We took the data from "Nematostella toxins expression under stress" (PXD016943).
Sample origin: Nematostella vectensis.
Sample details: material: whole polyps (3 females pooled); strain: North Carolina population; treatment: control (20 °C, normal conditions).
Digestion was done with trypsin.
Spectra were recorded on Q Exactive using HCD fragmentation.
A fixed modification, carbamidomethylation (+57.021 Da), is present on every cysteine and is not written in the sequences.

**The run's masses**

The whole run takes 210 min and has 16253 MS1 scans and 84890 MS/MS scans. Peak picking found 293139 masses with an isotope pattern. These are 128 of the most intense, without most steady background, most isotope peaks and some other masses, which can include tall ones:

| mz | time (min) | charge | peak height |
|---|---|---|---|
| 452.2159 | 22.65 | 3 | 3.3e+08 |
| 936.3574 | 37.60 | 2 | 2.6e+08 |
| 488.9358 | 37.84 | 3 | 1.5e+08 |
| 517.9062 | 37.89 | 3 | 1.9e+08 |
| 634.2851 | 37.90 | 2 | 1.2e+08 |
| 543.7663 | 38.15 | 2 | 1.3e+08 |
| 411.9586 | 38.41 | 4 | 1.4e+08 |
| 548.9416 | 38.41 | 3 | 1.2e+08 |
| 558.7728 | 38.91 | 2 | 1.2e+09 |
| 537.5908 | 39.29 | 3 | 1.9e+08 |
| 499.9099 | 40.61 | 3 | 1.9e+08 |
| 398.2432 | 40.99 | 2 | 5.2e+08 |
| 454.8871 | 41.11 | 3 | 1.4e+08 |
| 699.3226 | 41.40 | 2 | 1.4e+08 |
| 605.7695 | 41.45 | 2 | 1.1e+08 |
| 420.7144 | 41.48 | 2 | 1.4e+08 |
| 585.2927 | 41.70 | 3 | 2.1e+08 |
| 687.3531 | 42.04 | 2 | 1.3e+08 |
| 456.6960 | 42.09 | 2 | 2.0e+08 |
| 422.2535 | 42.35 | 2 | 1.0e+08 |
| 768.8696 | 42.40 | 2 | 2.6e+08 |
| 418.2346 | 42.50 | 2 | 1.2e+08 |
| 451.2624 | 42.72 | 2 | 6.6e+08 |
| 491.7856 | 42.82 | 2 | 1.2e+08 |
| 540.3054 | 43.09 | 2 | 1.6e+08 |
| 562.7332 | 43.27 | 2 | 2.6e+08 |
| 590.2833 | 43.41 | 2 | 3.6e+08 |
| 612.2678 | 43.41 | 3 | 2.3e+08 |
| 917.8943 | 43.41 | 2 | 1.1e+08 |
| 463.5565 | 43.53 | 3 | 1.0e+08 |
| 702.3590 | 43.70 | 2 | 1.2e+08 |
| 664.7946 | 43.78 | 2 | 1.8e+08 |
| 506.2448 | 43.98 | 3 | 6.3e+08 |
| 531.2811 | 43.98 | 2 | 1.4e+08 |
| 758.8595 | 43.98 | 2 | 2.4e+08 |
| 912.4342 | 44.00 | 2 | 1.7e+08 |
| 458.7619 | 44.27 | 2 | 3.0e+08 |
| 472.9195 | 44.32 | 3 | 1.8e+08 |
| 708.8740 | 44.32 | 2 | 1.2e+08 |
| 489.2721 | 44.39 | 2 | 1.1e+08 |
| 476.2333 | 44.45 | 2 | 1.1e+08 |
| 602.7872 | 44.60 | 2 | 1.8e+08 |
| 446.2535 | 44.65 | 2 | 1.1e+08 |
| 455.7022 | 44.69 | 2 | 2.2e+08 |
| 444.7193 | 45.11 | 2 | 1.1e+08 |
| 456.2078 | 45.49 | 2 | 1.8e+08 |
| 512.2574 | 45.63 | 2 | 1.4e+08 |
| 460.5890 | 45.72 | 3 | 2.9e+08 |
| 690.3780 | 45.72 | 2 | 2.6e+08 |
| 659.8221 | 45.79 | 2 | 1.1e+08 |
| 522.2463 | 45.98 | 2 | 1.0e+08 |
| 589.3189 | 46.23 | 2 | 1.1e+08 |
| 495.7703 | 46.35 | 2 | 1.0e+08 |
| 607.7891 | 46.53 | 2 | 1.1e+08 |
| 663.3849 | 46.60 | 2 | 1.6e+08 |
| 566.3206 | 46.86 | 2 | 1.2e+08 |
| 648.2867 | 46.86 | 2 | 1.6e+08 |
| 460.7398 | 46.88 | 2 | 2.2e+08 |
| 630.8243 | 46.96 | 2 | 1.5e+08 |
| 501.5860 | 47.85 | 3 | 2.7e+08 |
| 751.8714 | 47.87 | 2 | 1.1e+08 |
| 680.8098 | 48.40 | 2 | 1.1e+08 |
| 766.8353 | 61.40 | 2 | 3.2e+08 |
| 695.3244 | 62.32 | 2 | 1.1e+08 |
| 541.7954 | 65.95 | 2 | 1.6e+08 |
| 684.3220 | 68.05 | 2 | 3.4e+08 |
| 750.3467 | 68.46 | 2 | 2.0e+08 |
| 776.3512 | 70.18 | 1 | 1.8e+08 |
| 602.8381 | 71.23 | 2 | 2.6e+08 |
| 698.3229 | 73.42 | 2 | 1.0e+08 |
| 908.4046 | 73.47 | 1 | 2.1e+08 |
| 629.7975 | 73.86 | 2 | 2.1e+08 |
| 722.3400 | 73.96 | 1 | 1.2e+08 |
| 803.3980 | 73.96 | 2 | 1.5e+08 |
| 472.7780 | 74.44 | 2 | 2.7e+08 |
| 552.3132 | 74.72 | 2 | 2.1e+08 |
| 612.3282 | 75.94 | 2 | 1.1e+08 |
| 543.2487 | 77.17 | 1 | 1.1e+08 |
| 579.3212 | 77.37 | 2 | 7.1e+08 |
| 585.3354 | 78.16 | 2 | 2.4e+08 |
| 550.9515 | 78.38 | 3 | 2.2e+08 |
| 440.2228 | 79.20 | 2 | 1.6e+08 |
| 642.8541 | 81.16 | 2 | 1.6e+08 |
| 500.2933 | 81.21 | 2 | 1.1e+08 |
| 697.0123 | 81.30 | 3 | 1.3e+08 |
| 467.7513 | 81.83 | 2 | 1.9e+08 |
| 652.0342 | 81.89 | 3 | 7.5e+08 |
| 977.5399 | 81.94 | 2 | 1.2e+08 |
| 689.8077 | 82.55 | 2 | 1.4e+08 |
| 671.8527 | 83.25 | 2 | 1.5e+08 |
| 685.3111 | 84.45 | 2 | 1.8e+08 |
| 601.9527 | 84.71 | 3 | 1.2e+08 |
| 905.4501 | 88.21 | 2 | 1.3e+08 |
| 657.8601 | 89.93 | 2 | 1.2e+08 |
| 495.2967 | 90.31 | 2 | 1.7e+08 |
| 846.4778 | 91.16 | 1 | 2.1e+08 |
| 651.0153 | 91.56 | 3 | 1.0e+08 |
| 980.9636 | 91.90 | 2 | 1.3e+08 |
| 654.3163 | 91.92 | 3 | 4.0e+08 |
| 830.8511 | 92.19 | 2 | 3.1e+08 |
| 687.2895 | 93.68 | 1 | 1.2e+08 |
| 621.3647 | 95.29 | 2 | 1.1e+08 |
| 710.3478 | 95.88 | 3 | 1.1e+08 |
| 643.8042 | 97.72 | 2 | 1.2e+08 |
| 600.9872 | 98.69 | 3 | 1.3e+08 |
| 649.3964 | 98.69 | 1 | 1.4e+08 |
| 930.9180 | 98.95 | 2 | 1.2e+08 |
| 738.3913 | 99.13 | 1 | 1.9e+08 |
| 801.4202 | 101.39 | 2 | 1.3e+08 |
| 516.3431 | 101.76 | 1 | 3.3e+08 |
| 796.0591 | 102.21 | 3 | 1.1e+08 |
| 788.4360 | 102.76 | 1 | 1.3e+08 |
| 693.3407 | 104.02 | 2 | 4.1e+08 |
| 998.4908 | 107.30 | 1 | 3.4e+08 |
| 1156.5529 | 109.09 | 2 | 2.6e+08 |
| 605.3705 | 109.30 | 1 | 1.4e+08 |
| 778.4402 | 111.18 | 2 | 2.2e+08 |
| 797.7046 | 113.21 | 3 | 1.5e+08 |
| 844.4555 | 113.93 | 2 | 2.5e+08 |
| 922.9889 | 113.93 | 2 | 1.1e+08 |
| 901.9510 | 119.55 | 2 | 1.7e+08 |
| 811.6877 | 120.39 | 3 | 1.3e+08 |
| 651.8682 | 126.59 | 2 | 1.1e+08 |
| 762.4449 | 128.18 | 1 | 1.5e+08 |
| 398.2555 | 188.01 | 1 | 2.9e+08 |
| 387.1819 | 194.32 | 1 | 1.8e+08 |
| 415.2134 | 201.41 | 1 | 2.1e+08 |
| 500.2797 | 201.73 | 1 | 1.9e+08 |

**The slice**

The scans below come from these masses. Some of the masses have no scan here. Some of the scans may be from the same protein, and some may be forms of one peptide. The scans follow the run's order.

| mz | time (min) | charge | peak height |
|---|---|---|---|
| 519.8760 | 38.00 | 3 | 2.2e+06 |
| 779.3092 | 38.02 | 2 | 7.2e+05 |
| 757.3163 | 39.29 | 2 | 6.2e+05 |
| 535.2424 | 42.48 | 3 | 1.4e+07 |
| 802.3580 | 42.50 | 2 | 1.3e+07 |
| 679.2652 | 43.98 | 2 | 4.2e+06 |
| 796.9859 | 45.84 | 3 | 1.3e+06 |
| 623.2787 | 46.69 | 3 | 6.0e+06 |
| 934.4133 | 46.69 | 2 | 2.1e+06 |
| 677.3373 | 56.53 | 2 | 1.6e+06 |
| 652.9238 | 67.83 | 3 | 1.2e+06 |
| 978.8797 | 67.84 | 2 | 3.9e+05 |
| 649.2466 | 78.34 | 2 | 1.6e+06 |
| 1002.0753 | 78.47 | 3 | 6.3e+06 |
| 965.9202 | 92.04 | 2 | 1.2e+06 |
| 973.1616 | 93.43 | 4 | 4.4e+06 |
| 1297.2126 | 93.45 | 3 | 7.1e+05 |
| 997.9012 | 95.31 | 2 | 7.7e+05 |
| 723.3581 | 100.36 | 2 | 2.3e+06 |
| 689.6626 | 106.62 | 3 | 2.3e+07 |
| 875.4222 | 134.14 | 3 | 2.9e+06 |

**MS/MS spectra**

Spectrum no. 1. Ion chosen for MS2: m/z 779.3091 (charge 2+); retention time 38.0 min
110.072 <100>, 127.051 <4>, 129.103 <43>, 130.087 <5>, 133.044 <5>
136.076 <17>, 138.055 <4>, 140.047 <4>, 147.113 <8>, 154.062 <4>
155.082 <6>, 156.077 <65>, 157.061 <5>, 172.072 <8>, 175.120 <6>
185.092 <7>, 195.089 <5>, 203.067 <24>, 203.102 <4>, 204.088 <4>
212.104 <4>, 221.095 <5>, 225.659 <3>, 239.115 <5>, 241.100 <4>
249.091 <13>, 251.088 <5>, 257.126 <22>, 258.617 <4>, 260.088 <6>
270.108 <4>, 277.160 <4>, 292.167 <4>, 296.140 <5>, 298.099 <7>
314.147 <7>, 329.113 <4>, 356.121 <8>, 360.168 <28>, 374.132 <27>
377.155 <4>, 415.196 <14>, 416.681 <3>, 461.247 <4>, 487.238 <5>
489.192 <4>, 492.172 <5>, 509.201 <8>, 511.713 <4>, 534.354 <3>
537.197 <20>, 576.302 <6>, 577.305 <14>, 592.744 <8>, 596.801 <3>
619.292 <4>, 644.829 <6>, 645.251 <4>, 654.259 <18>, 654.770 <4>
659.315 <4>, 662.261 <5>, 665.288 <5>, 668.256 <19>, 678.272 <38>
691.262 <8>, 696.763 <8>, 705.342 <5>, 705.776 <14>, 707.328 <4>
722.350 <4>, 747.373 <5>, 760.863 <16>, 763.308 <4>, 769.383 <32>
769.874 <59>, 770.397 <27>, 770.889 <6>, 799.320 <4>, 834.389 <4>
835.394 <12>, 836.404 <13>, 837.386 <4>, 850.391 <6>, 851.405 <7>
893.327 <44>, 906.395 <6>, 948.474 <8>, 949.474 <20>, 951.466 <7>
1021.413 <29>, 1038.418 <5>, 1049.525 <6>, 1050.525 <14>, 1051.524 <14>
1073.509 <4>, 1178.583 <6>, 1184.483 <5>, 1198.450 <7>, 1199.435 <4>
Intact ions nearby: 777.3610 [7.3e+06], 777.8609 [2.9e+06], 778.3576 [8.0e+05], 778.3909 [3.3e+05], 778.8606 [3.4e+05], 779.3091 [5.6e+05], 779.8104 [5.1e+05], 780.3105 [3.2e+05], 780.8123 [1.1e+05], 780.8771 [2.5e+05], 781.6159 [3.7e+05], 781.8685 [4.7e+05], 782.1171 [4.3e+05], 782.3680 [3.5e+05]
Labelled peaks: 110.072 -> immonium H, 893.327 -> y8, 678.272 -> y12++, 1021.413 -> y9, 360.168 -> y3, 374.132 -> b4, 203.067 -> b2, 537.197 -> b5, 668.256 -> b12++, 136.076 -> immonium Y, 696.763 -> b13++, 592.744 -> y10++, 691.262 -> y6, 356.121 -> b4-H2O, 509.201 -> a5, 1198.450 -> b11, 260.088 -> b3, 133.044 -> immonium C(cam), 1038.418 -> b10, 665.288 -> b6, 1184.483 -> y10
Peptide candidates:
1) SDGNYKDSGNCHGF [0.99]
From: Chitin-binding type-2 domain-containing protein (NEMVEDRAFT_v1g180912, A7RQV4)

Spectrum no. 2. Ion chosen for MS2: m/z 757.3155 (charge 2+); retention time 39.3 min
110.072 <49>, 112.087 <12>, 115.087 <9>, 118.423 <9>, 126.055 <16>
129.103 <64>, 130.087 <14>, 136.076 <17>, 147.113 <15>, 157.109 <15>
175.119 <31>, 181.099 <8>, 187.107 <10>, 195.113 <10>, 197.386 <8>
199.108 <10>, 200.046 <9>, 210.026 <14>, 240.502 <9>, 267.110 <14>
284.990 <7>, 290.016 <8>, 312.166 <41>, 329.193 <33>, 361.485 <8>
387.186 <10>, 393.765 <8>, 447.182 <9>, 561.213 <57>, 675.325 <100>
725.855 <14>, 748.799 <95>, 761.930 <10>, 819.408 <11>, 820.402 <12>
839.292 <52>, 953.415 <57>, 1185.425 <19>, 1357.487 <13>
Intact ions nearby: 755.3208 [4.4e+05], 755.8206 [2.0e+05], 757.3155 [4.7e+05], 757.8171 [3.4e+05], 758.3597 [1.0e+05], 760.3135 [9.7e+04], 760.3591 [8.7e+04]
Labelled peaks: 675.325 -> y6, 748.799 -> parent-NH3++, 953.415 -> y8, 561.213 -> b4, 839.292 -> b6, 312.166 -> y3-NH3, 329.193 -> y3, 175.119 -> y1, 1185.425 -> b9, 136.076 -> immonium Y, 157.109 -> y1-H2O, 112.087 -> immonium R-NH3, 187.107 -> internal SV
Peptide candidates:
1) RCEDYDCSVPGR [0.80]
2) something else [0.20]
From: Chitin-binding type-2 domain-containing protein (NEMVEDRAFT_v1g180912, A7RQV4), if the peptide is right

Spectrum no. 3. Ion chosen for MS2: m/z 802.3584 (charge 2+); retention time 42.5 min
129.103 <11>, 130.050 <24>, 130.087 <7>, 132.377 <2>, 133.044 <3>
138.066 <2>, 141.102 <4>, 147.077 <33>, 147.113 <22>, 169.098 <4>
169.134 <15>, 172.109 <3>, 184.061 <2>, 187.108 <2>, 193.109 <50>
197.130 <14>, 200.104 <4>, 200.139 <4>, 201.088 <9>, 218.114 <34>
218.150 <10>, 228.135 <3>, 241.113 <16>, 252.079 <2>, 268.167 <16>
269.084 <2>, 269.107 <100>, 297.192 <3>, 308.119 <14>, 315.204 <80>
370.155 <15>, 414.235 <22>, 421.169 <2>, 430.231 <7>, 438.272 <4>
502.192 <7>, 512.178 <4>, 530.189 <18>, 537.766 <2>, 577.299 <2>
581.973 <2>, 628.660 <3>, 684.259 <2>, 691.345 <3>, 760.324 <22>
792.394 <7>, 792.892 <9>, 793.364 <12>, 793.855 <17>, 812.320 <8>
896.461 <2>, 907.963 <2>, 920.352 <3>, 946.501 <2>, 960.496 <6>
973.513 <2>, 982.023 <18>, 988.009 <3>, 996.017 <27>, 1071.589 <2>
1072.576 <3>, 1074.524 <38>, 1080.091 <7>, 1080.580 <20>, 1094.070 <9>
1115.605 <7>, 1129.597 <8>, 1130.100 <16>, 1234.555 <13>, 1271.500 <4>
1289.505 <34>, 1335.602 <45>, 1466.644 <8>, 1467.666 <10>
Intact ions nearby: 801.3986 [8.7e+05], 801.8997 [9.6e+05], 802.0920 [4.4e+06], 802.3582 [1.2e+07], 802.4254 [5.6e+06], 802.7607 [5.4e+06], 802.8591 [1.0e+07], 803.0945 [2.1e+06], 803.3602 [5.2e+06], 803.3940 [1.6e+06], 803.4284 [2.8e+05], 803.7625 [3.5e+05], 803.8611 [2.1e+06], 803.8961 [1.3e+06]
Labelled peaks: 269.107 -> b2, 315.204 -> y3, 1335.602 -> y12, 1074.524 -> y10, 1289.505 -> b11, 147.113 -> y1, 530.189 -> b4, 241.113 -> a2, 370.155 -> b3, 1234.555 -> y11, 129.103 -> y1-H2O, 218.150 -> y2, 812.320 -> b7, 1466.644 -> y13, 502.192 -> a4, 430.231 -> y4, 130.087 -> y1-NH3, 792.394 -> y7, 141.102 -> internal PA-CO, 169.098 -> internal PA, 512.178 -> b4-H2O, 1271.500 -> b11-H2O, 200.139 -> y2-H2O, 691.345 -> y6, 133.044 -> immonium C(cam), 297.192 -> y3-H2O, 684.259 -> b6, 577.299 -> y5, 537.766 -> y10++
Peptide candidates:
1) HMTCPGQTNFDPAK [0.99]
From: Chitin-binding type-2 domain-containing protein (NEMVEDRAFT_v1g180912, A7RQV4)

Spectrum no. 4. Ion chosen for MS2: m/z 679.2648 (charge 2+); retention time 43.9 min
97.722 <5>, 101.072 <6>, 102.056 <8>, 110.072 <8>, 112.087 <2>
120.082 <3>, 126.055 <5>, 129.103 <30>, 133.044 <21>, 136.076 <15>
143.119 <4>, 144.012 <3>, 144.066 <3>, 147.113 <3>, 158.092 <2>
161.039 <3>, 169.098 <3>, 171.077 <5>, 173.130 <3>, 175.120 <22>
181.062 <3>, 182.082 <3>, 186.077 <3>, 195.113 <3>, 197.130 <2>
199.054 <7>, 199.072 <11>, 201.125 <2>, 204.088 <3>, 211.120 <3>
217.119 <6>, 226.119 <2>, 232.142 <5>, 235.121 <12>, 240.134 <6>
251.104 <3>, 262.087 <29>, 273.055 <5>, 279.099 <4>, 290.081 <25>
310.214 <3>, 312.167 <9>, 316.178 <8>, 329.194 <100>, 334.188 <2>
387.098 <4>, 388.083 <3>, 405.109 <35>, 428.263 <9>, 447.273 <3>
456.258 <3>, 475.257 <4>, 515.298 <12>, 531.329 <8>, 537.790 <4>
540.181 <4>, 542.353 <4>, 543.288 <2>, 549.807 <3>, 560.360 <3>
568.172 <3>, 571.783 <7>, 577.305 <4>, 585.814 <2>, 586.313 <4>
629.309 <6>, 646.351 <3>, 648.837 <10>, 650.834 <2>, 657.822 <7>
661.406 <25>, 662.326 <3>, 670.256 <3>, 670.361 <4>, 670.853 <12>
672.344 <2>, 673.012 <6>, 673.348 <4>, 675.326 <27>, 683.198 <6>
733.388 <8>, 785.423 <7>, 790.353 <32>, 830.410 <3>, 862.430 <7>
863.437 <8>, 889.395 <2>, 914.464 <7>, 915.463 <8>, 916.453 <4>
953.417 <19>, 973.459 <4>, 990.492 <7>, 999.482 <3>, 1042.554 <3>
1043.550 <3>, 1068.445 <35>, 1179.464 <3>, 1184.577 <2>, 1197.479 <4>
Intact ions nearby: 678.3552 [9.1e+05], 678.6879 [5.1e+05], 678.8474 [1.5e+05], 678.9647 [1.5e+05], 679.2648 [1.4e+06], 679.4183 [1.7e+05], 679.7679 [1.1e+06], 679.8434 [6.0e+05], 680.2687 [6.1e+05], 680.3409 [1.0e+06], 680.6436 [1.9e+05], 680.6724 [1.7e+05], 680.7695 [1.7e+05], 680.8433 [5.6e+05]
Labelled peaks: 329.194 -> y3, 1068.445 -> y9, 405.109 -> b3, 790.353 -> y7, 262.087 -> a2, 675.326 -> y6, 290.081 -> b2, 175.120 -> y1, 133.044 -> a1, 953.417 -> y8, 136.076 -> immonium Y, 515.298 -> y5, 428.263 -> y4, 312.167 -> y3-NH3, 102.056 -> immonium E, 683.198 -> b5, 232.142 -> y2, 279.099 -> internal DY, 1197.479 -> y10, 387.098 -> b3-H2O, 540.181 -> a4, 670.256 -> parent-H2O++, 568.172 -> b4, 251.104 -> internal DY-CO, 158.092 -> y1-NH3, 112.087 -> immonium R-NH3, 197.130 -> internal VP
Peptide candidates:
1) CEDYDCSVPGR [0.99]
From: Chitin-binding type-2 domain-containing protein (NEMVEDRAFT_v1g180912, A7RQV4)

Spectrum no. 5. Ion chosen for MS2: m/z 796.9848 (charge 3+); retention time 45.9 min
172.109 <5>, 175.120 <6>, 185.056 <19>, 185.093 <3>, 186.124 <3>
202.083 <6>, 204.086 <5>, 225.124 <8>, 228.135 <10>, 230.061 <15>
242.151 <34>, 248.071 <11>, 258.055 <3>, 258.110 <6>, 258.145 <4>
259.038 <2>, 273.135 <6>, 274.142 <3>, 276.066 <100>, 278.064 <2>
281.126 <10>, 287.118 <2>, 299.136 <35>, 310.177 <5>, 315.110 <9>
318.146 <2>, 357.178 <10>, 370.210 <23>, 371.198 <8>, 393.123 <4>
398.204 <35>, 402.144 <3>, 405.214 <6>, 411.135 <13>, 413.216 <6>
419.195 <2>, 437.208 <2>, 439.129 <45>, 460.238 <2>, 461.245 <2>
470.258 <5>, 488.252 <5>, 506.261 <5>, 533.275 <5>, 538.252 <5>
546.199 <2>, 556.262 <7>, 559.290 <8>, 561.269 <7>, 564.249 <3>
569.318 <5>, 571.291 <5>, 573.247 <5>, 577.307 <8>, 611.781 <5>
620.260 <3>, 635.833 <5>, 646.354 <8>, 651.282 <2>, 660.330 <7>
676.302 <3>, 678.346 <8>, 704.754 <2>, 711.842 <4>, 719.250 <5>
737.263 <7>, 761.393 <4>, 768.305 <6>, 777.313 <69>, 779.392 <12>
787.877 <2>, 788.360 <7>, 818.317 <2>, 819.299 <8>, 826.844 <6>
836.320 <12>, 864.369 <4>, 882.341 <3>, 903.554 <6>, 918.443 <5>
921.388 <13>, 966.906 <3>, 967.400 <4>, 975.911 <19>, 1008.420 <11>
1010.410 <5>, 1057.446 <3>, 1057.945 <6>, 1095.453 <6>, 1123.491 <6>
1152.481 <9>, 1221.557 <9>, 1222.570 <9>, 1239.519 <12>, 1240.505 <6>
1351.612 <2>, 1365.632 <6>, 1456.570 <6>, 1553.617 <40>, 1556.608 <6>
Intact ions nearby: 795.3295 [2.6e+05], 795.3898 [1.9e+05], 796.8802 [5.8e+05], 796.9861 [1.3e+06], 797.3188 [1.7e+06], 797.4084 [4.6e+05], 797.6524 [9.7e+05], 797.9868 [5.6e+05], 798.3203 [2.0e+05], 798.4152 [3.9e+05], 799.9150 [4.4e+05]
Labelled peaks: 276.066 -> b2, 777.313 -> y15++, 439.129 -> b3, 1553.617 -> y15, 299.136 -> internal PSN, 398.204 -> internal PSNV, 975.911 -> y19++, 411.135 -> a3, 921.388 -> y8, 836.320 -> b7, 1239.519 -> y12, 1008.420 -> y9, 248.071 -> a2, 281.126 -> internal PSN-H2O, 1152.481 -> y11, 819.299 -> b7-NH3, 737.263 -> b6, 1456.570 -> y14, 413.216 -> y3, 768.305 -> y15-H2O++, 202.083 -> internal SN, 1095.453 -> y10, 1057.945 -> y20++ isotope, 826.844 -> y16++, 573.247 -> y4, 719.250 -> b6-H2O, 864.369 -> y7, 258.145 -> y2-H2O, 967.400 -> y19-NH3++, 620.260 -> y12++, 402.144 -> internal PGCS, 966.906 -> y19-H2O++, 1057.446 -> y20++, 185.093 -> internal PS, 258.055 -> b2-H2O, 818.317 -> b7-H2O, 546.199 -> internal PGCSGS
Peptide candidates:
1) CDYPSNVPGCSGSSGSGFCHEK [0.99]
From: Chitin-binding type-2 domain-containing protein (NEMVEDRAFT_v1g180912, A7RQV4)

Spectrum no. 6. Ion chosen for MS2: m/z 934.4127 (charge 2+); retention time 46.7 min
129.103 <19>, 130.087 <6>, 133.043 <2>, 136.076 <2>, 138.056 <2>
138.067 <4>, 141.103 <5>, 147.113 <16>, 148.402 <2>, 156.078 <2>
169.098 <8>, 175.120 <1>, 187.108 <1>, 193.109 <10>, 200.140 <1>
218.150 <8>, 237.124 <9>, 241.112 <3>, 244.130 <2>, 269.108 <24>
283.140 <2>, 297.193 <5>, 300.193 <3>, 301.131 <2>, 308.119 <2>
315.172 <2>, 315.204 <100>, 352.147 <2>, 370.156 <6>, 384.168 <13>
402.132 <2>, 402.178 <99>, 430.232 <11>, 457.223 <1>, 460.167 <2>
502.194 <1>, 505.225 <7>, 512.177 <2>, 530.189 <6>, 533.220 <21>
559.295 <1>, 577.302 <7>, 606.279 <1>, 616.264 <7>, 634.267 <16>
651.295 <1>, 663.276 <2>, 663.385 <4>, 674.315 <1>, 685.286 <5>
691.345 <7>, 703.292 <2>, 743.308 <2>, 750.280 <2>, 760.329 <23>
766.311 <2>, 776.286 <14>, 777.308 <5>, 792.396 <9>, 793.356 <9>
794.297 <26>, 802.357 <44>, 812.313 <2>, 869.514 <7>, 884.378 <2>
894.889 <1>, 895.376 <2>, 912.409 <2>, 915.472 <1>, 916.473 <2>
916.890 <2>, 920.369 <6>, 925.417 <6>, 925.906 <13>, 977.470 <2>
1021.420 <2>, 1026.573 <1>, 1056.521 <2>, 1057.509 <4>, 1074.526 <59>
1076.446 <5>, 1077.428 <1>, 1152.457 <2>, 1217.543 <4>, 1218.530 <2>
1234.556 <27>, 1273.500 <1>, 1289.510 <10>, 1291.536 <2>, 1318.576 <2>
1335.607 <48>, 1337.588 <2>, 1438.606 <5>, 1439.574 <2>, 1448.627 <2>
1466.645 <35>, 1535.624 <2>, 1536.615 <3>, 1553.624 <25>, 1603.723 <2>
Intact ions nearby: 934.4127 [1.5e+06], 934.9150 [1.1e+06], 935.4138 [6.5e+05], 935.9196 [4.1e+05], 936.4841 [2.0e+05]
Against scan 3, this peptide measures about 264.11 Da heavier. Shared peaks include scan 3's y4, y5, y6, y7, y10, y11, y12 and y13. Shifted by that mass: scan 3's b2 to 533.220 (b4 here), b3 to 634.267 (b5 here), b4 to 794.297 (b6 here), b7 to 1076.446 (b9 here), b11 to 1553.624 (b13 here).
Labelled peaks: 315.204 -> y3, 402.178 -> b3, 1074.526 -> y10, 1335.607 -> y12, 802.357 -> y14++, 1466.645 -> y13, 1234.556 -> y11, 794.297 -> b6, 1553.624 -> b13, 269.108 -> internal HM, 533.220 -> b4, 129.103 -> y1-H2O, 634.267 -> b5, 147.113 -> y1, 776.286 -> b6-H2O, 384.168 -> b3-H2O, 925.906 -> parent-NH3++, 430.232 -> y4, 237.124 -> a2, 793.356 -> y14-H2O++, 792.396 -> y7, 218.150 -> y2, 169.098 -> internal PA, 691.345 -> y6, 616.264 -> b5-H2O, 577.302 -> y5, 505.225 -> a4, 925.417 -> parent-H2O++, 130.087 -> y1-NH3, 530.189 -> internal HMTC, 370.156 -> internal HMT, 777.308 -> b13++, 141.103 -> internal PA-CO, 297.193 -> y3-H2O, 1076.446 -> b9, 1438.606 -> b12, 1057.509 -> y10-NH3, 1217.543 -> y11-NH3, 241.112 -> internal HM-CO, 1536.615 -> b13-H2O isotope, 977.470 -> y9, 352.147 -> internal HMT-H2O, 1291.536 -> b11, 1448.627 -> y13-H2O, 1535.624 -> b13-H2O, 1603.723 -> y14, 136.076 -> immonium Y, 301.131 -> internal YH, 1318.576 -> y12-NH3, 133.043 -> immonium C(cam), 1056.521 -> y10-H2O, 283.140 -> internal PGQ, 674.315 -> y6-NH3, 1273.500 -> b11-H2O, 200.140 -> y2-H2O, 559.295 -> y5-H2O
Peptide candidates:
1) TYHMTCPGQTNFDPAK [0.99]
From: Chitin-binding type-2 domain-containing protein (NEMVEDRAFT_v1g180912, A7RQV4)

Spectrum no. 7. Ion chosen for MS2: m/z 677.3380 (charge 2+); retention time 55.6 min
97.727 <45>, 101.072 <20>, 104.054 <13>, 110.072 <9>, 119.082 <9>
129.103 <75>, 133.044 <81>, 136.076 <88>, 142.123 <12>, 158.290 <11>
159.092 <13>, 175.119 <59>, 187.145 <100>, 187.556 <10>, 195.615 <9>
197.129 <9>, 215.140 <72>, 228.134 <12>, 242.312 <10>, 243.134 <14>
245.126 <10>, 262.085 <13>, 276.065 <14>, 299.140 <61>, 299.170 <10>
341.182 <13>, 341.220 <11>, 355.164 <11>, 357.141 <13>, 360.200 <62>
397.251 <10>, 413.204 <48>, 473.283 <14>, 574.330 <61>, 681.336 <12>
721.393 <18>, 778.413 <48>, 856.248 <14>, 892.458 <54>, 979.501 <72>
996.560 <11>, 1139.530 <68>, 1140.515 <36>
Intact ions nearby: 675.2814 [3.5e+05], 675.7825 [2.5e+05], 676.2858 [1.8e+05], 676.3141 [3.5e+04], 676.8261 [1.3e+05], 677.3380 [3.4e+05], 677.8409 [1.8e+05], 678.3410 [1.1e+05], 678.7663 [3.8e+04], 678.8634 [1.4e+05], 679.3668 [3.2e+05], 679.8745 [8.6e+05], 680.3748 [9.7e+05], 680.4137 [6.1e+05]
Labelled peaks: 187.145 -> a2, 133.044 -> immonium C(cam), 979.501 -> y9, 215.140 -> b2, 1139.530 -> y10, 360.200 -> y3, 574.330 -> y5, 175.119 -> y1, 892.458 -> y8, 778.413 -> y7, 721.393 -> y6, 473.283 -> y4, 262.085 -> internal TC, 299.170 -> internal IAN, 197.129 -> b2-H2O
Peptide candidates:
1) ITCSNGFTIANR [0.99]
From: Chitin-binding type-2 domain-containing protein (NEMVEDRAFT_v1g180912, A7RQV4)

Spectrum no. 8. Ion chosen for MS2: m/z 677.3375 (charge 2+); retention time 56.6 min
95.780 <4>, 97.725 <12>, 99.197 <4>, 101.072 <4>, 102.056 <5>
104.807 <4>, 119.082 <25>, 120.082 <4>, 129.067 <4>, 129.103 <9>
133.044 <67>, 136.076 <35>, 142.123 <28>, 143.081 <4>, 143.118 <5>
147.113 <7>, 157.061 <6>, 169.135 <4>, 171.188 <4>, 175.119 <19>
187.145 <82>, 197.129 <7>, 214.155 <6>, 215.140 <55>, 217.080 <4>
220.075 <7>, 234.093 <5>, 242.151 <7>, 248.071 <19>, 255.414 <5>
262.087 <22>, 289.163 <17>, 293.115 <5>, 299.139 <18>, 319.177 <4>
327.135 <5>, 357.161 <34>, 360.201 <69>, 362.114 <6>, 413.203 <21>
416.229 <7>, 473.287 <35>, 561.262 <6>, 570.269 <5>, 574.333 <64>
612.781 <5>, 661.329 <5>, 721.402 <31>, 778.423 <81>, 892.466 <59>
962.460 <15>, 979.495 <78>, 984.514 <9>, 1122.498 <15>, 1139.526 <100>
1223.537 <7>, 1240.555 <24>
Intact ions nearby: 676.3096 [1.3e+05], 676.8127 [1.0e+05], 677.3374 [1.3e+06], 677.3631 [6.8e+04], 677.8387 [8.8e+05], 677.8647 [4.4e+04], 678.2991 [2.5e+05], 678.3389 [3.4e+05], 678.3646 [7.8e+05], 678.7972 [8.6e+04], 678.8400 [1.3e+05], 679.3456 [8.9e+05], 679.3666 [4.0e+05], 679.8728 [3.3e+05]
Same precursor as scan 7. Recurring here: scan 7's y3, y4, y5, y6, y7, y8, y9 and y10.
Labelled peaks: 1139.526 -> y10, 187.145 -> a2, 778.423 -> y7, 979.495 -> y9, 360.201 -> y3, 133.044 -> immonium C(cam), 574.333 -> y5, 892.466 -> y8, 215.140 -> b2, 473.287 -> y4, 357.161 -> b3-H2O, 721.402 -> y6, 262.087 -> internal TC, 248.071 -> internal CS, 175.119 -> y1, 289.163 -> y2, 1122.498 -> y10-NH3, 197.129 -> b2-H2O, 220.075 -> internal CS-CO, 362.114 -> internal CSN, 561.262 -> y10-H2O++, 570.269 -> y10++, 234.093 -> internal TC-CO, 120.082 -> immonium F
Peptide candidates:
1) ITCSNGFTIANR [0.99]
From: Chitin-binding type-2 domain-containing protein (NEMVEDRAFT_v1g180912, A7RQV4)

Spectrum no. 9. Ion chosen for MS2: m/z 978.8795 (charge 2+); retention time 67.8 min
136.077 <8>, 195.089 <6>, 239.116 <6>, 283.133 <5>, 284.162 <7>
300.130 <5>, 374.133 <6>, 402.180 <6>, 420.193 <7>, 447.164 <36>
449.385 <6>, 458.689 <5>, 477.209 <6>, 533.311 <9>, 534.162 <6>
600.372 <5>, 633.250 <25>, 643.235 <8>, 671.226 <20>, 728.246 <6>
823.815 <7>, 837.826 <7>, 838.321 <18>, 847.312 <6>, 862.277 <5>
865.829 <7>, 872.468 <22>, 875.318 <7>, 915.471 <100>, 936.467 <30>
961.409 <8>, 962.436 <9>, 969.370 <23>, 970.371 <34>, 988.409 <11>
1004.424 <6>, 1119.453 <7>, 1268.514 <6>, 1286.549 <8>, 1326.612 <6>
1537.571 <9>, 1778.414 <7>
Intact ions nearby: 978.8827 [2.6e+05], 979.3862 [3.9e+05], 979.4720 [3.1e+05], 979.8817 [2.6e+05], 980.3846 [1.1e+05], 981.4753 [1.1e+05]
Labelled peaks: 970.371 -> parent-NH3++, 969.370 -> y8, 671.226 -> b6, 838.321 -> y7, 988.409 -> b9, 1537.571 -> b14, 643.235 -> a6, 136.077 -> immonium Y, 1286.549 -> y11, 837.826 -> b15++, 420.193 -> y3, 1119.453 -> b10, 875.318 -> b8, 477.209 -> y4, 1268.514 -> y11-H2O, 374.133 -> b4, 402.180 -> y3-H2O, 728.246 -> b7, 534.162 -> b5, 283.133 -> y2
Peptide candidates:
1) DSGNCHGFIMCSNGHTY [0.99]
From: Chitin-binding type-2 domain-containing protein (NEMVEDRAFT_v1g180912, A7RQV4)

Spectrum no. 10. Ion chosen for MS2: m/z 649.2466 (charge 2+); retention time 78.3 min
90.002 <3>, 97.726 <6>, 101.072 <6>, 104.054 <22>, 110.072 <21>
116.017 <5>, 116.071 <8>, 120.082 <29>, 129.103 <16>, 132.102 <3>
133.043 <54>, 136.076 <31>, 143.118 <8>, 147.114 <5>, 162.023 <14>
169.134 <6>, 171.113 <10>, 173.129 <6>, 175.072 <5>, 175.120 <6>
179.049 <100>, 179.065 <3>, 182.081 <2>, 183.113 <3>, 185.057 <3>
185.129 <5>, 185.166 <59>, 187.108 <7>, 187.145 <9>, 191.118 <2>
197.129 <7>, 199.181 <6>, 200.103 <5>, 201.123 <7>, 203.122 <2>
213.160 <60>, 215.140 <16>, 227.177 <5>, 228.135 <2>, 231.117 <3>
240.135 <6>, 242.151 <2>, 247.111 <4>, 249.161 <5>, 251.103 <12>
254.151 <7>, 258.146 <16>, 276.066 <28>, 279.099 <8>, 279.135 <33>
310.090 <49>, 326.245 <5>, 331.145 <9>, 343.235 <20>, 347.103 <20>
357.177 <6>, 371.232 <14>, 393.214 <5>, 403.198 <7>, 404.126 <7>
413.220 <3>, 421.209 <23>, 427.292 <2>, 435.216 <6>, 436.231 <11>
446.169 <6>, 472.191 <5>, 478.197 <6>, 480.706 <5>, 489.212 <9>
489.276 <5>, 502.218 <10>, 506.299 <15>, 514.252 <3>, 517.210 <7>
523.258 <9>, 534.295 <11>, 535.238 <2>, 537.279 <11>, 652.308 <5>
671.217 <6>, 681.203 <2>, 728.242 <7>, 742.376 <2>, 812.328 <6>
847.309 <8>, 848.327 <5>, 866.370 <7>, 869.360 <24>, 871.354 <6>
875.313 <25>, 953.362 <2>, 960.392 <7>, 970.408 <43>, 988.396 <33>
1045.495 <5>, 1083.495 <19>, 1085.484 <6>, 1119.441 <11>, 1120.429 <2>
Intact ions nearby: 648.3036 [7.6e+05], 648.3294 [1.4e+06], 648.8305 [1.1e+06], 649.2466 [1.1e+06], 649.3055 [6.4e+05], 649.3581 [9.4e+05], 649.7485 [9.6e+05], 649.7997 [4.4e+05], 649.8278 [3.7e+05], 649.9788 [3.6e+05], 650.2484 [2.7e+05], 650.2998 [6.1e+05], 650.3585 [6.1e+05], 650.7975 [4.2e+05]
Compared with scan 9, this peptide measures about 659.27 Da lighter. Recurring here: that scan's b6, b7, b8, b9 and b10. Shifted by that mass: scan 9's y7 to 179.049 (y1 here).
Labelled peaks: 179.049 -> y1, 133.043 -> immonium C(cam), 310.090 -> y2, 988.396 -> b9, 120.082 -> immonium F, 875.313 -> b8, 104.054 -> immonium M, 110.072 -> immonium H, 1119.441 -> b10, 728.242 -> b7, 671.217 -> b6, 175.072 -> a2, 185.057 -> b2-H2O
Peptide candidates:
1) DSGNCHGFIMC [0.99]
From: Chitin-binding type-2 domain-containing protein (NEMVEDRAFT_v1g180912, A7RQV4)

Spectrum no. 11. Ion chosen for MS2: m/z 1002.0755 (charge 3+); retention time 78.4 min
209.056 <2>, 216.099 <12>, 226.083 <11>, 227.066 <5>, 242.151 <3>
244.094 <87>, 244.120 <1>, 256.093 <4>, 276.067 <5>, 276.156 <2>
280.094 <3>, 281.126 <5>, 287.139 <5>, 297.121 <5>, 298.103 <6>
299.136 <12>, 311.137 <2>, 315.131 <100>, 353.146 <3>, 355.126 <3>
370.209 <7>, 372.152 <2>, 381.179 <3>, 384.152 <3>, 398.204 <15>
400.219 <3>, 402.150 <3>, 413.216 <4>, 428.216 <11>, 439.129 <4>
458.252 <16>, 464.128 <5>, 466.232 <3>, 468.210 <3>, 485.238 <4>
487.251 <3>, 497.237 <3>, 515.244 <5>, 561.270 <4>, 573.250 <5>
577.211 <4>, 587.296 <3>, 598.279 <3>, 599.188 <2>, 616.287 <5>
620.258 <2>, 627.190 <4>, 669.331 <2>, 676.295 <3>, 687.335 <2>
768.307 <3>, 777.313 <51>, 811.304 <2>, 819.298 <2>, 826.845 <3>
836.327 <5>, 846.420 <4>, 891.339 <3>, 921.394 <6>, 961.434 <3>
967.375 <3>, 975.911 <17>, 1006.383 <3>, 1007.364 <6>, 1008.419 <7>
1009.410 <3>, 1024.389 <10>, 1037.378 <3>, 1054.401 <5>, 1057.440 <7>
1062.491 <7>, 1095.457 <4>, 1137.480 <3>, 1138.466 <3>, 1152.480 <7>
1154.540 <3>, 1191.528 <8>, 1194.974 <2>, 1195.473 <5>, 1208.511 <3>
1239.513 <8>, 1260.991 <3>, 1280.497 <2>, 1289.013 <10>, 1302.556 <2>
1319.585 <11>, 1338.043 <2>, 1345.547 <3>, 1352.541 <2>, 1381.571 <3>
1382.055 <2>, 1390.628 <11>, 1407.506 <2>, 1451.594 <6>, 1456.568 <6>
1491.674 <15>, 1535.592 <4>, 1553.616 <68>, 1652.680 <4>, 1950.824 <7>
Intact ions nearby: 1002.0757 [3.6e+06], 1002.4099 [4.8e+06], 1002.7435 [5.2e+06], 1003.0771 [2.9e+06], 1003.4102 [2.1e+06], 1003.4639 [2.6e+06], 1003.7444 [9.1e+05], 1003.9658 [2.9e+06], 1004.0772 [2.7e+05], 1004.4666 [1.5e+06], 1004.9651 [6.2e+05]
Against scan 5, this peptide measures about 615.27 Da heavier. Shared peaks include scan 5's y12, y12++, y14, y15, y15++, y16++, y19++ and y20++. Shifted by that mass: that scan's b2 to 891.339 (b8 here), b3 to 1054.401 (b9 here), b6 to 1352.541 (b12 here), b7 to 1451.594 (b13 here).
Labelled peaks: 315.131 -> b3, 244.094 -> b2, 1553.616 -> y15, 777.313 -> y15++, 975.911 -> y19++, 398.204 -> internal PSNV, 299.136 -> internal PSN, 216.099 -> a2, 226.083 -> b2-H2O, 428.216 -> b4, 1289.013 -> y24++, 1239.513 -> y12, 1057.440 -> y20++, 1152.480 -> y11, 1950.824 -> y19, 1008.419 -> y9, 298.103 -> b3-NH3, 921.394 -> y8, 1456.568 -> y14, 1451.594 -> b13, 297.121 -> b3-H2O, 1195.473 -> y22++ isotope, 1054.401 -> b9, 276.067 -> internal CD, 227.066 -> b2-NH3, 464.128 -> internal GMCD, 573.250 -> y4, 281.126 -> internal PSN-H2O, 287.139 -> a3, 1095.457 -> y10, 413.216 -> y3, 485.238 -> b5, 1535.592 -> y15-H2O, 439.129 -> internal CDY, 1652.680 -> y16, 826.845 -> y16++, 768.307 -> y15-H2O++, 468.210 -> b5-NH3, 1345.547 -> y25++, 1037.378 -> b9-NH3, 400.219 -> a4, 891.339 -> b8, 242.151 -> internal AIG, 276.156 -> y2, 1280.497 -> y24-NH3++, 1194.974 -> y22++, 1352.541 -> b12, 620.258 -> y12++
Peptide candidates:
1) NEAIGMCDYPSNVPGCSGSSGSGFCHEK [0.99]
From: Chitin-binding type-2 domain-containing protein (NEMVEDRAFT_v1g180912, A7RQV4)

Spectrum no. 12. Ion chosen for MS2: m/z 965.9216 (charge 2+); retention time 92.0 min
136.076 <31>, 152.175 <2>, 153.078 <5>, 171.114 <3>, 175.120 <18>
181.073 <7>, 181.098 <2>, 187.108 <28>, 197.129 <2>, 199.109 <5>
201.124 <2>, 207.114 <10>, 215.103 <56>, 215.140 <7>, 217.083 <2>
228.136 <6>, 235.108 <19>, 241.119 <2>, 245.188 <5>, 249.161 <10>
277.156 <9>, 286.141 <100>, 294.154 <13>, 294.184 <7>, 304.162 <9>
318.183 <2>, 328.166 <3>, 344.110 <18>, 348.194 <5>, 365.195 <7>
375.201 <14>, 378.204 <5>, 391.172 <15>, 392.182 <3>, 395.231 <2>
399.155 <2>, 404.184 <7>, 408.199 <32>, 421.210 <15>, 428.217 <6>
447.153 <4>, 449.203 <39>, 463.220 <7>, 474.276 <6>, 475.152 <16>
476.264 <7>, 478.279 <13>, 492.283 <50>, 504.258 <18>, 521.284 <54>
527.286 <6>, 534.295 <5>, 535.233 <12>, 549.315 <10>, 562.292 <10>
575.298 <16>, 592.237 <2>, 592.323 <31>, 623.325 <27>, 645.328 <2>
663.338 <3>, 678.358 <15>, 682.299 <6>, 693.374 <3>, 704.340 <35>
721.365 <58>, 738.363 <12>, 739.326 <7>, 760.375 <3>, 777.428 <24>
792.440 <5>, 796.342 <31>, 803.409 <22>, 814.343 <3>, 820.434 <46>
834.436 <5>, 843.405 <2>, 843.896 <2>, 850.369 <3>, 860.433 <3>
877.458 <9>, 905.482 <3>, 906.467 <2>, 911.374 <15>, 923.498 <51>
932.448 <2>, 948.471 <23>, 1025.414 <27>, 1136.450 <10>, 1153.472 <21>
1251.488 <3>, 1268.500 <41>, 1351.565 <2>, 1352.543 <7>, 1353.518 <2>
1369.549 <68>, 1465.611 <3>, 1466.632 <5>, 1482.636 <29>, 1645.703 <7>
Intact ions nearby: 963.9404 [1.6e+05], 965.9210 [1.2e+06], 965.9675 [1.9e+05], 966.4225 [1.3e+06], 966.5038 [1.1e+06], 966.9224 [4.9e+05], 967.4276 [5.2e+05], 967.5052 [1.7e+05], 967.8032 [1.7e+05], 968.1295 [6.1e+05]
Labelled peaks: 286.141 -> b3, 1369.549 -> y12, 215.103 -> b2, 1268.500 -> y11, 449.203 -> b4, 136.076 -> immonium Y, 796.342 -> y7, 1482.636 -> y13, 187.108 -> a2, 1025.414 -> y9, 1153.472 -> y10, 235.108 -> internal AY, 175.120 -> y1, 911.374 -> y8, 421.210 -> a4, 375.201 -> y3, 535.233 -> y4, 207.114 -> internal AY-CO, 249.161 -> internal YL-CO, 1136.450 -> y10-NH3, 562.292 -> b5, 304.162 -> y2, 277.156 -> internal YL, 1645.703 -> y14, 739.326 -> y6, 215.140 -> internal LT, 682.299 -> y5, 348.194 -> internal AYL, 534.295 -> a5, 378.204 -> internal YLT, 1251.488 -> y11-NH3, 814.343 -> y14-H2O++, 663.338 -> b6, 1465.611 -> y13-NH3, 171.114 -> internal VA, 197.129 -> internal LT-H2O, 217.083 -> internal TD, 645.328 -> b6-H2O
Peptide candidates:
1) DVAYLTDQNDGGFCAER [0.99]
From: Chitin-binding type-2 domain-containing protein (NEMVEDRAFT_v1g180912, A7RQV4)

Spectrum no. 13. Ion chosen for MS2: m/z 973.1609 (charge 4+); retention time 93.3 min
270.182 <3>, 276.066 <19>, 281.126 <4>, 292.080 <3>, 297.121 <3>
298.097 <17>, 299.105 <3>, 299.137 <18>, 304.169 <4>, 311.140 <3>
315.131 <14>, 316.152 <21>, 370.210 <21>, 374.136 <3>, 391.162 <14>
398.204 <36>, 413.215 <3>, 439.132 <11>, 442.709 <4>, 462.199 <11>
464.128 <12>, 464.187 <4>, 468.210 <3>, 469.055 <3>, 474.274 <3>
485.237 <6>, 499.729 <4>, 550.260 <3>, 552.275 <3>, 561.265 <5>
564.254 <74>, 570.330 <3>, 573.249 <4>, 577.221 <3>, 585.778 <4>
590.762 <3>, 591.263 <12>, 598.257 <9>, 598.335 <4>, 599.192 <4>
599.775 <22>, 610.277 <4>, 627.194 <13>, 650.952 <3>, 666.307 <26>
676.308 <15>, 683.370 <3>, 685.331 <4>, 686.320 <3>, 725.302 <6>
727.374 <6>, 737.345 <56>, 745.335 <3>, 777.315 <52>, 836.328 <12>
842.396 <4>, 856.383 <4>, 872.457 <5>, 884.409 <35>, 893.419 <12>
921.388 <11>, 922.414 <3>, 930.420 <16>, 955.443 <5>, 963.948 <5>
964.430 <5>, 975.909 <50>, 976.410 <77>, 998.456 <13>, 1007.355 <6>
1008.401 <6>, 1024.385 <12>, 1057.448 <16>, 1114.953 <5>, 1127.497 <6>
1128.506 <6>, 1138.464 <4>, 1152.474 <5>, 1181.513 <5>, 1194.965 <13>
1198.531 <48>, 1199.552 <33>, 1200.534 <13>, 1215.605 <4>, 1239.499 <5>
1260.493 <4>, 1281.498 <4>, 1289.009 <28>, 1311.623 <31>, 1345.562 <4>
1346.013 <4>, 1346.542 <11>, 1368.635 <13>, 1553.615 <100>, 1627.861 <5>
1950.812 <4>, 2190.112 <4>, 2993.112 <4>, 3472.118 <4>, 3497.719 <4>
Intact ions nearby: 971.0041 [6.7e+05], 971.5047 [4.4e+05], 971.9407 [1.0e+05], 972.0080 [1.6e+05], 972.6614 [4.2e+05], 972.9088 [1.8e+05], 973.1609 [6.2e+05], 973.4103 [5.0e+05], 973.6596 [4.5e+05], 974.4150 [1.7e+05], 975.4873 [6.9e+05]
Labelled peaks: 1553.615 -> y15, 976.410 -> y19++ isotope, 564.254 -> b10++, 737.345 -> b7, 777.315 -> y15++, 975.909 -> y19++, 1198.531 -> b11, 398.204 -> internal PSNV, 884.409 -> b8, 1311.623 -> b12, 1289.009 -> y24++, 666.307 -> b6, 599.775 -> b11++, 276.066 -> internal CD, 299.137 -> internal PSN, 298.097 -> b2, 1057.448 -> y20++, 676.308 -> b13-NH3++, 391.162 -> internal FNE, 315.131 -> internal NEA, 1194.965 -> y22++, 998.456 -> b9, 1368.635 -> b13, 591.263 -> b11-NH3++, 464.128 -> internal GMCD, 462.199 -> internal AFNE, 439.132 -> internal CDY, 921.388 -> y8, 1128.506 -> b10 isotope, 1127.497 -> b10, 1114.953 -> y21++, 1239.499 -> y12, 1181.513 -> b11-NH3, 1152.474 -> y11, 442.709 -> b8++, 1950.812 -> y19, 1345.562 -> y25++, 499.729 -> b9++, 573.249 -> y4, 281.126 -> internal PSN-H2O, 1260.493 -> y23++, 292.080 -> internal MC, 590.762 -> b11-H2O++, 650.952 -> y19+++, 297.121 -> internal NEA-H2O, 413.215 -> y3
Peptide candidates:
1) HCPTGLAFNEAIGMCDYPSNVPGCSGSSGSGFCHEK via the M+2 peak [0.99]
From: Chitin-binding type-2 domain-containing protein (NEMVEDRAFT_v1g180912, A7RQV4)

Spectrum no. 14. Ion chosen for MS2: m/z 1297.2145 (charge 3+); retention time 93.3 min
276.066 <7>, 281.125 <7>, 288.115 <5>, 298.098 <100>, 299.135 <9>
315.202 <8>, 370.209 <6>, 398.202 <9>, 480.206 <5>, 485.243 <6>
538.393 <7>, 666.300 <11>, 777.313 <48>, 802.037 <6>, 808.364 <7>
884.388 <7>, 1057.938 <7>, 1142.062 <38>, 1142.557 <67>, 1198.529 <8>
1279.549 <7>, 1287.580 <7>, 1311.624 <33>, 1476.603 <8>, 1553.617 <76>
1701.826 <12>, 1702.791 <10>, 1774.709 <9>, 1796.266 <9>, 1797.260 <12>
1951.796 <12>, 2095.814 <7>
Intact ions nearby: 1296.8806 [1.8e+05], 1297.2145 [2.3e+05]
Labelled peaks: 298.098 -> b2, 1553.617 -> y15, 777.313 -> y15++, 1311.624 -> b12, 1951.796 -> y19, 666.300 -> b6, 1796.266 -> y34++, 1774.709 -> b16, 1198.529 -> b11, 276.066 -> internal CD, 1057.938 -> y20++
Peptide candidates:
1) HCPTGLAFNEAIGMCDYPSN(+0.98)VPGCSGSSGSGFCHEK via the M+1 peak [0.35]
2) HCPTGLAFNEAIGMCDYPSNVPGCSGSSGSGFCHEK via the M+2 peak [0.20]
3) something else [0.45]
Either deamidation, or the instrument picked a heavier isotope.
From: Chitin-binding type-2 domain-containing protein (NEMVEDRAFT_v1g180912, A7RQV4), if the peptide is right

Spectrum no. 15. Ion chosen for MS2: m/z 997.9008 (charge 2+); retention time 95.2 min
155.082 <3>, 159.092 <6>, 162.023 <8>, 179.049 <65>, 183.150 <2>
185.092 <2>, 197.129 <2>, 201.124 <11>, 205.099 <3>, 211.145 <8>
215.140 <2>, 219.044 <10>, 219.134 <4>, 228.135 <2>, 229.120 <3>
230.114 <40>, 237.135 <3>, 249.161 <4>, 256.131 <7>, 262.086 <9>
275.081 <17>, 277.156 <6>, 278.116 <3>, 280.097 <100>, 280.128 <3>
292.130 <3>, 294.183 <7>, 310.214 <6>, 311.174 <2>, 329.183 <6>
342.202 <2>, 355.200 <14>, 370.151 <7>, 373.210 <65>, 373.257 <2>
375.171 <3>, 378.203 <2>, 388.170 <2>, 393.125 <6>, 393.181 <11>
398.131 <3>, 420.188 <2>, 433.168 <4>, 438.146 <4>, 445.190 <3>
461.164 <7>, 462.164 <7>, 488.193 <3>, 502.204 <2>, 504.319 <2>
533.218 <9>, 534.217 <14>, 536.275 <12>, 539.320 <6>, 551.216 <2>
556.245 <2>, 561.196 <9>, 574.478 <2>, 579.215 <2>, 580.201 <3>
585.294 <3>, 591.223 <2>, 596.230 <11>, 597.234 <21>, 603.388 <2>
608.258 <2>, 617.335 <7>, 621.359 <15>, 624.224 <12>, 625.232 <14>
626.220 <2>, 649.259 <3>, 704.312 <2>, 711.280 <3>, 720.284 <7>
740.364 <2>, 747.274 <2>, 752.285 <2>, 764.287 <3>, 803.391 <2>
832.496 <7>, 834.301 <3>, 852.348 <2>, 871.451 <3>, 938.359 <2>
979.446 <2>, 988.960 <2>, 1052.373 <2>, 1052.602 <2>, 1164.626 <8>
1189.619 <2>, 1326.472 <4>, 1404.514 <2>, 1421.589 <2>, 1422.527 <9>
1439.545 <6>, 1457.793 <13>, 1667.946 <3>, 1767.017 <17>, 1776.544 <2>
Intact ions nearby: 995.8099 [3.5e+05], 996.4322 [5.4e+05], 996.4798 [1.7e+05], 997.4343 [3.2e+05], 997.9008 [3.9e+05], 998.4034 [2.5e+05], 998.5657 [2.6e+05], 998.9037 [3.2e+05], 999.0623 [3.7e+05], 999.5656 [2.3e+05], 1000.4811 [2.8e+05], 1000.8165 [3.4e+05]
Labelled peaks: 280.097 -> y2, 179.049 -> y1, 393.181 -> y3, 561.196 -> b5-NH3, 262.086 -> y2-H2O, 1422.527 -> b13-NH3, 1439.545 -> b13, 1326.472 -> b12, 649.259 -> b6, 764.287 -> b7, 398.131 -> b4-NH3, 375.171 -> y3-H2O, 556.245 -> y4, 378.203 -> internal YIT, 938.359 -> b9
Peptide candidates:
1) QDGNYADSSNCNLYITC [0.99]
From: Chitin-binding type-2 domain-containing protein (NEMVEDRAFT_v1g180912, A7RQV4)

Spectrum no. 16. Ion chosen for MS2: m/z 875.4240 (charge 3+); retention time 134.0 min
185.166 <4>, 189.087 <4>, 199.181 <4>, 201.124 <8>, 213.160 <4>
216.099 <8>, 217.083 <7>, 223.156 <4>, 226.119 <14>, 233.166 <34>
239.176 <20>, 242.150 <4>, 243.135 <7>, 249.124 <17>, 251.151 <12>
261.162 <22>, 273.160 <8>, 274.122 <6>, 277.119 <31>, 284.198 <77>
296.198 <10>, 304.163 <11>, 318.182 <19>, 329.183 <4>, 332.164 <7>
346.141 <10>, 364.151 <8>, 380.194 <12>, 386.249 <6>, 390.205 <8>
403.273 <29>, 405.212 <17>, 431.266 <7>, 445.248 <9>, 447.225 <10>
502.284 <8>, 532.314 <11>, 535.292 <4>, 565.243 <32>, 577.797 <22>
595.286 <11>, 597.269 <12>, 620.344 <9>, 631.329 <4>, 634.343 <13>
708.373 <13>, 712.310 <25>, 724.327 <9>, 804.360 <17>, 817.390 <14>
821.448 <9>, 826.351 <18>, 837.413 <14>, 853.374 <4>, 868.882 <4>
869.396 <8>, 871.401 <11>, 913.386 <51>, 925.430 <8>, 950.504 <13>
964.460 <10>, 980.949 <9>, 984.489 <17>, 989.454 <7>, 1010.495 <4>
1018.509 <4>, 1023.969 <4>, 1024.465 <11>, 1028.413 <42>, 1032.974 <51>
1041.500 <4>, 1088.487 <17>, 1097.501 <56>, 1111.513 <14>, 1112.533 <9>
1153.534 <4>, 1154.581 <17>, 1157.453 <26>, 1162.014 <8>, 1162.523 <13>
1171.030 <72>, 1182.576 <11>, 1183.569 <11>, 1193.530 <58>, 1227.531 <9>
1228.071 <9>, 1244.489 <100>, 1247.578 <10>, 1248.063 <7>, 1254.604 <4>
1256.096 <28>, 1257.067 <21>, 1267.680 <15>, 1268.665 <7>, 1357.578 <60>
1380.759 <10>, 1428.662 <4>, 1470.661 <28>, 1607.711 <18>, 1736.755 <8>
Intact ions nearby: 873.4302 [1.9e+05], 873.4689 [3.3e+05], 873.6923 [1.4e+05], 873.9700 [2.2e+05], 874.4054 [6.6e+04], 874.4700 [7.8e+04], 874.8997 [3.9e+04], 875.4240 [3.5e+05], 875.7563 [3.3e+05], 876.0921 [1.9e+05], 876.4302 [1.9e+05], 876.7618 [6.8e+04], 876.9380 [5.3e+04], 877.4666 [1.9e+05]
Labelled peaks: 1244.489 -> y10, 284.198 -> b3, 1171.030 -> y19++, 1357.578 -> y11, 1097.501 -> y18++, 913.386 -> y7, 1032.974 -> y17++, 1028.413 -> y8, 233.166 -> internal LF-CO, 565.243 -> y4, 277.119 -> internal FE, 403.273 -> a4, 1470.661 -> y12, 1256.096 -> y21++, 1157.453 -> y9, 712.310 -> y5, 577.797 -> b10++, 261.162 -> internal LF, 318.182 -> internal GLF, 826.351 -> y6, 1607.711 -> y13, 405.212 -> y3, 804.360 -> y13++, 1154.581 -> b10, 249.124 -> internal FE-CO, 1088.487 -> y18-H2O++, 1267.680 -> b11, 634.343 -> b11++, 1162.523 -> y19-NH3++, 380.194 -> internal LEH, 251.151 -> internal HL, 1024.465 -> y17-NH3++, 304.163 -> y2, 1247.578 -> y21-NH3++, 1380.759 -> b12, 447.225 -> internal GLFE, 346.141 -> internal FES-H2O, 980.949 -> y16-NH3++, 201.124 -> internal LS, 1736.755 -> y14, 364.151 -> internal FES, 390.205 -> internal LFE, 1162.014 -> y19-H2O++, 925.430 -> y15++, 216.099 -> internal SQ, 431.266 -> b4, 243.135 -> internal LE, 989.454 -> y16++, 217.083 -> internal ES, 274.122 -> y4-H2O++, 1023.969 -> y17-H2O++, 242.150 -> internal QL, 868.882 -> y14++, 189.087 -> internal ES-CO, 223.156 -> internal HL-CO, 329.183 -> internal SQL
Peptide candidates:
1) LGLFESQLEHLLSEDSNFCTER [0.99]
From: Chitin-binding type-2 domain-containing protein (NEMVEDRAFT_v1g180912, A7RQV4)

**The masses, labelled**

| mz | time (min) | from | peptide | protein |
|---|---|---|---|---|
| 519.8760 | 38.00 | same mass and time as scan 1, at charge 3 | SDGNYKDSGNCHGF | Chitin-binding type-2 domain-containing protein (A7RQV4) |
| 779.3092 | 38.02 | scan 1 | SDGNYKDSGNCHGF | Chitin-binding type-2 domain-containing protein (A7RQV4) |
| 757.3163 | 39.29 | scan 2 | RCEDYDCSVPGR (uncertain) | Chitin-binding type-2 domain-containing protein (A7RQV4), if the peptide is right |
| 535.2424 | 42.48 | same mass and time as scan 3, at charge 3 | HMTCPGQTNFDPAK | Chitin-binding type-2 domain-containing protein (A7RQV4) |
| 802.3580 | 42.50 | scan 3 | HMTCPGQTNFDPAK | Chitin-binding type-2 domain-containing protein (A7RQV4) |
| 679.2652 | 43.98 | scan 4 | CEDYDCSVPGR | Chitin-binding type-2 domain-containing protein (A7RQV4) |
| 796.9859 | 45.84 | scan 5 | CDYPSNVPGCSGSSGSGFCHEK | Chitin-binding type-2 domain-containing protein (A7RQV4) |
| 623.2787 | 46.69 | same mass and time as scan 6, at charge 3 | TYHMTCPGQTNFDPAK | Chitin-binding type-2 domain-containing protein (A7RQV4) |
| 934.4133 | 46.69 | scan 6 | TYHMTCPGQTNFDPAK | Chitin-binding type-2 domain-containing protein (A7RQV4) |
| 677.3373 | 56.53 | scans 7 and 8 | ITCSNGFTIANR | Chitin-binding type-2 domain-containing protein (A7RQV4) |
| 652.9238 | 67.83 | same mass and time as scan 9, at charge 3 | DSGNCHGFIMCSNGHTY | Chitin-binding type-2 domain-containing protein (A7RQV4) |
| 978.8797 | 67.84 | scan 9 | DSGNCHGFIMCSNGHTY | Chitin-binding type-2 domain-containing protein (A7RQV4) |
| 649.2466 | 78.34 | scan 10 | DSGNCHGFIMC | Chitin-binding type-2 domain-containing protein (A7RQV4) |
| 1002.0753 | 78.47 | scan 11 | NEAIGMCDYPSNVPGCSGSSGSGFCHEK | Chitin-binding type-2 domain-containing protein (A7RQV4) |
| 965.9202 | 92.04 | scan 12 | DVAYLTDQNDGGFCAER | Chitin-binding type-2 domain-containing protein (A7RQV4) |
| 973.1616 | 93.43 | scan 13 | HCPTGLAFNEAIGMCDYPSNVPGCSGSSGSGFCHEK via the M+2 peak | Chitin-binding type-2 domain-containing protein (A7RQV4) |
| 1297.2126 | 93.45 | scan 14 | HCPTGLAFNEAIGMCDYPSN(+0.98)VPGCSGSSGSGFCHEK via the M+1 peak (only a guess) | Chitin-binding type-2 domain-containing protein (A7RQV4), if the peptide is right |
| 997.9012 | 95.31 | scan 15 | QDGNYADSSNCNLYITC | Chitin-binding type-2 domain-containing protein (A7RQV4) |
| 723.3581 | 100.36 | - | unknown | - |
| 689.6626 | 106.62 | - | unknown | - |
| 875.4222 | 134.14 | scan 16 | LGLFESQLEHLLSEDSNFCTER | Chitin-binding type-2 domain-containing protein (A7RQV4) |

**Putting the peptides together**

- Scans 1, 3, 4, 5, 6, 7, 8, 9, 10, 11, 12, 13, 15 and 16: 13 peptides of Chitin-binding type-2 domain-containing protein (NEMVEDRAFT_v1g180912, A7RQV4). These scans cover residues 19-139 and 142-169 of its 508 residues. Scans 2 and 14 may belong here too.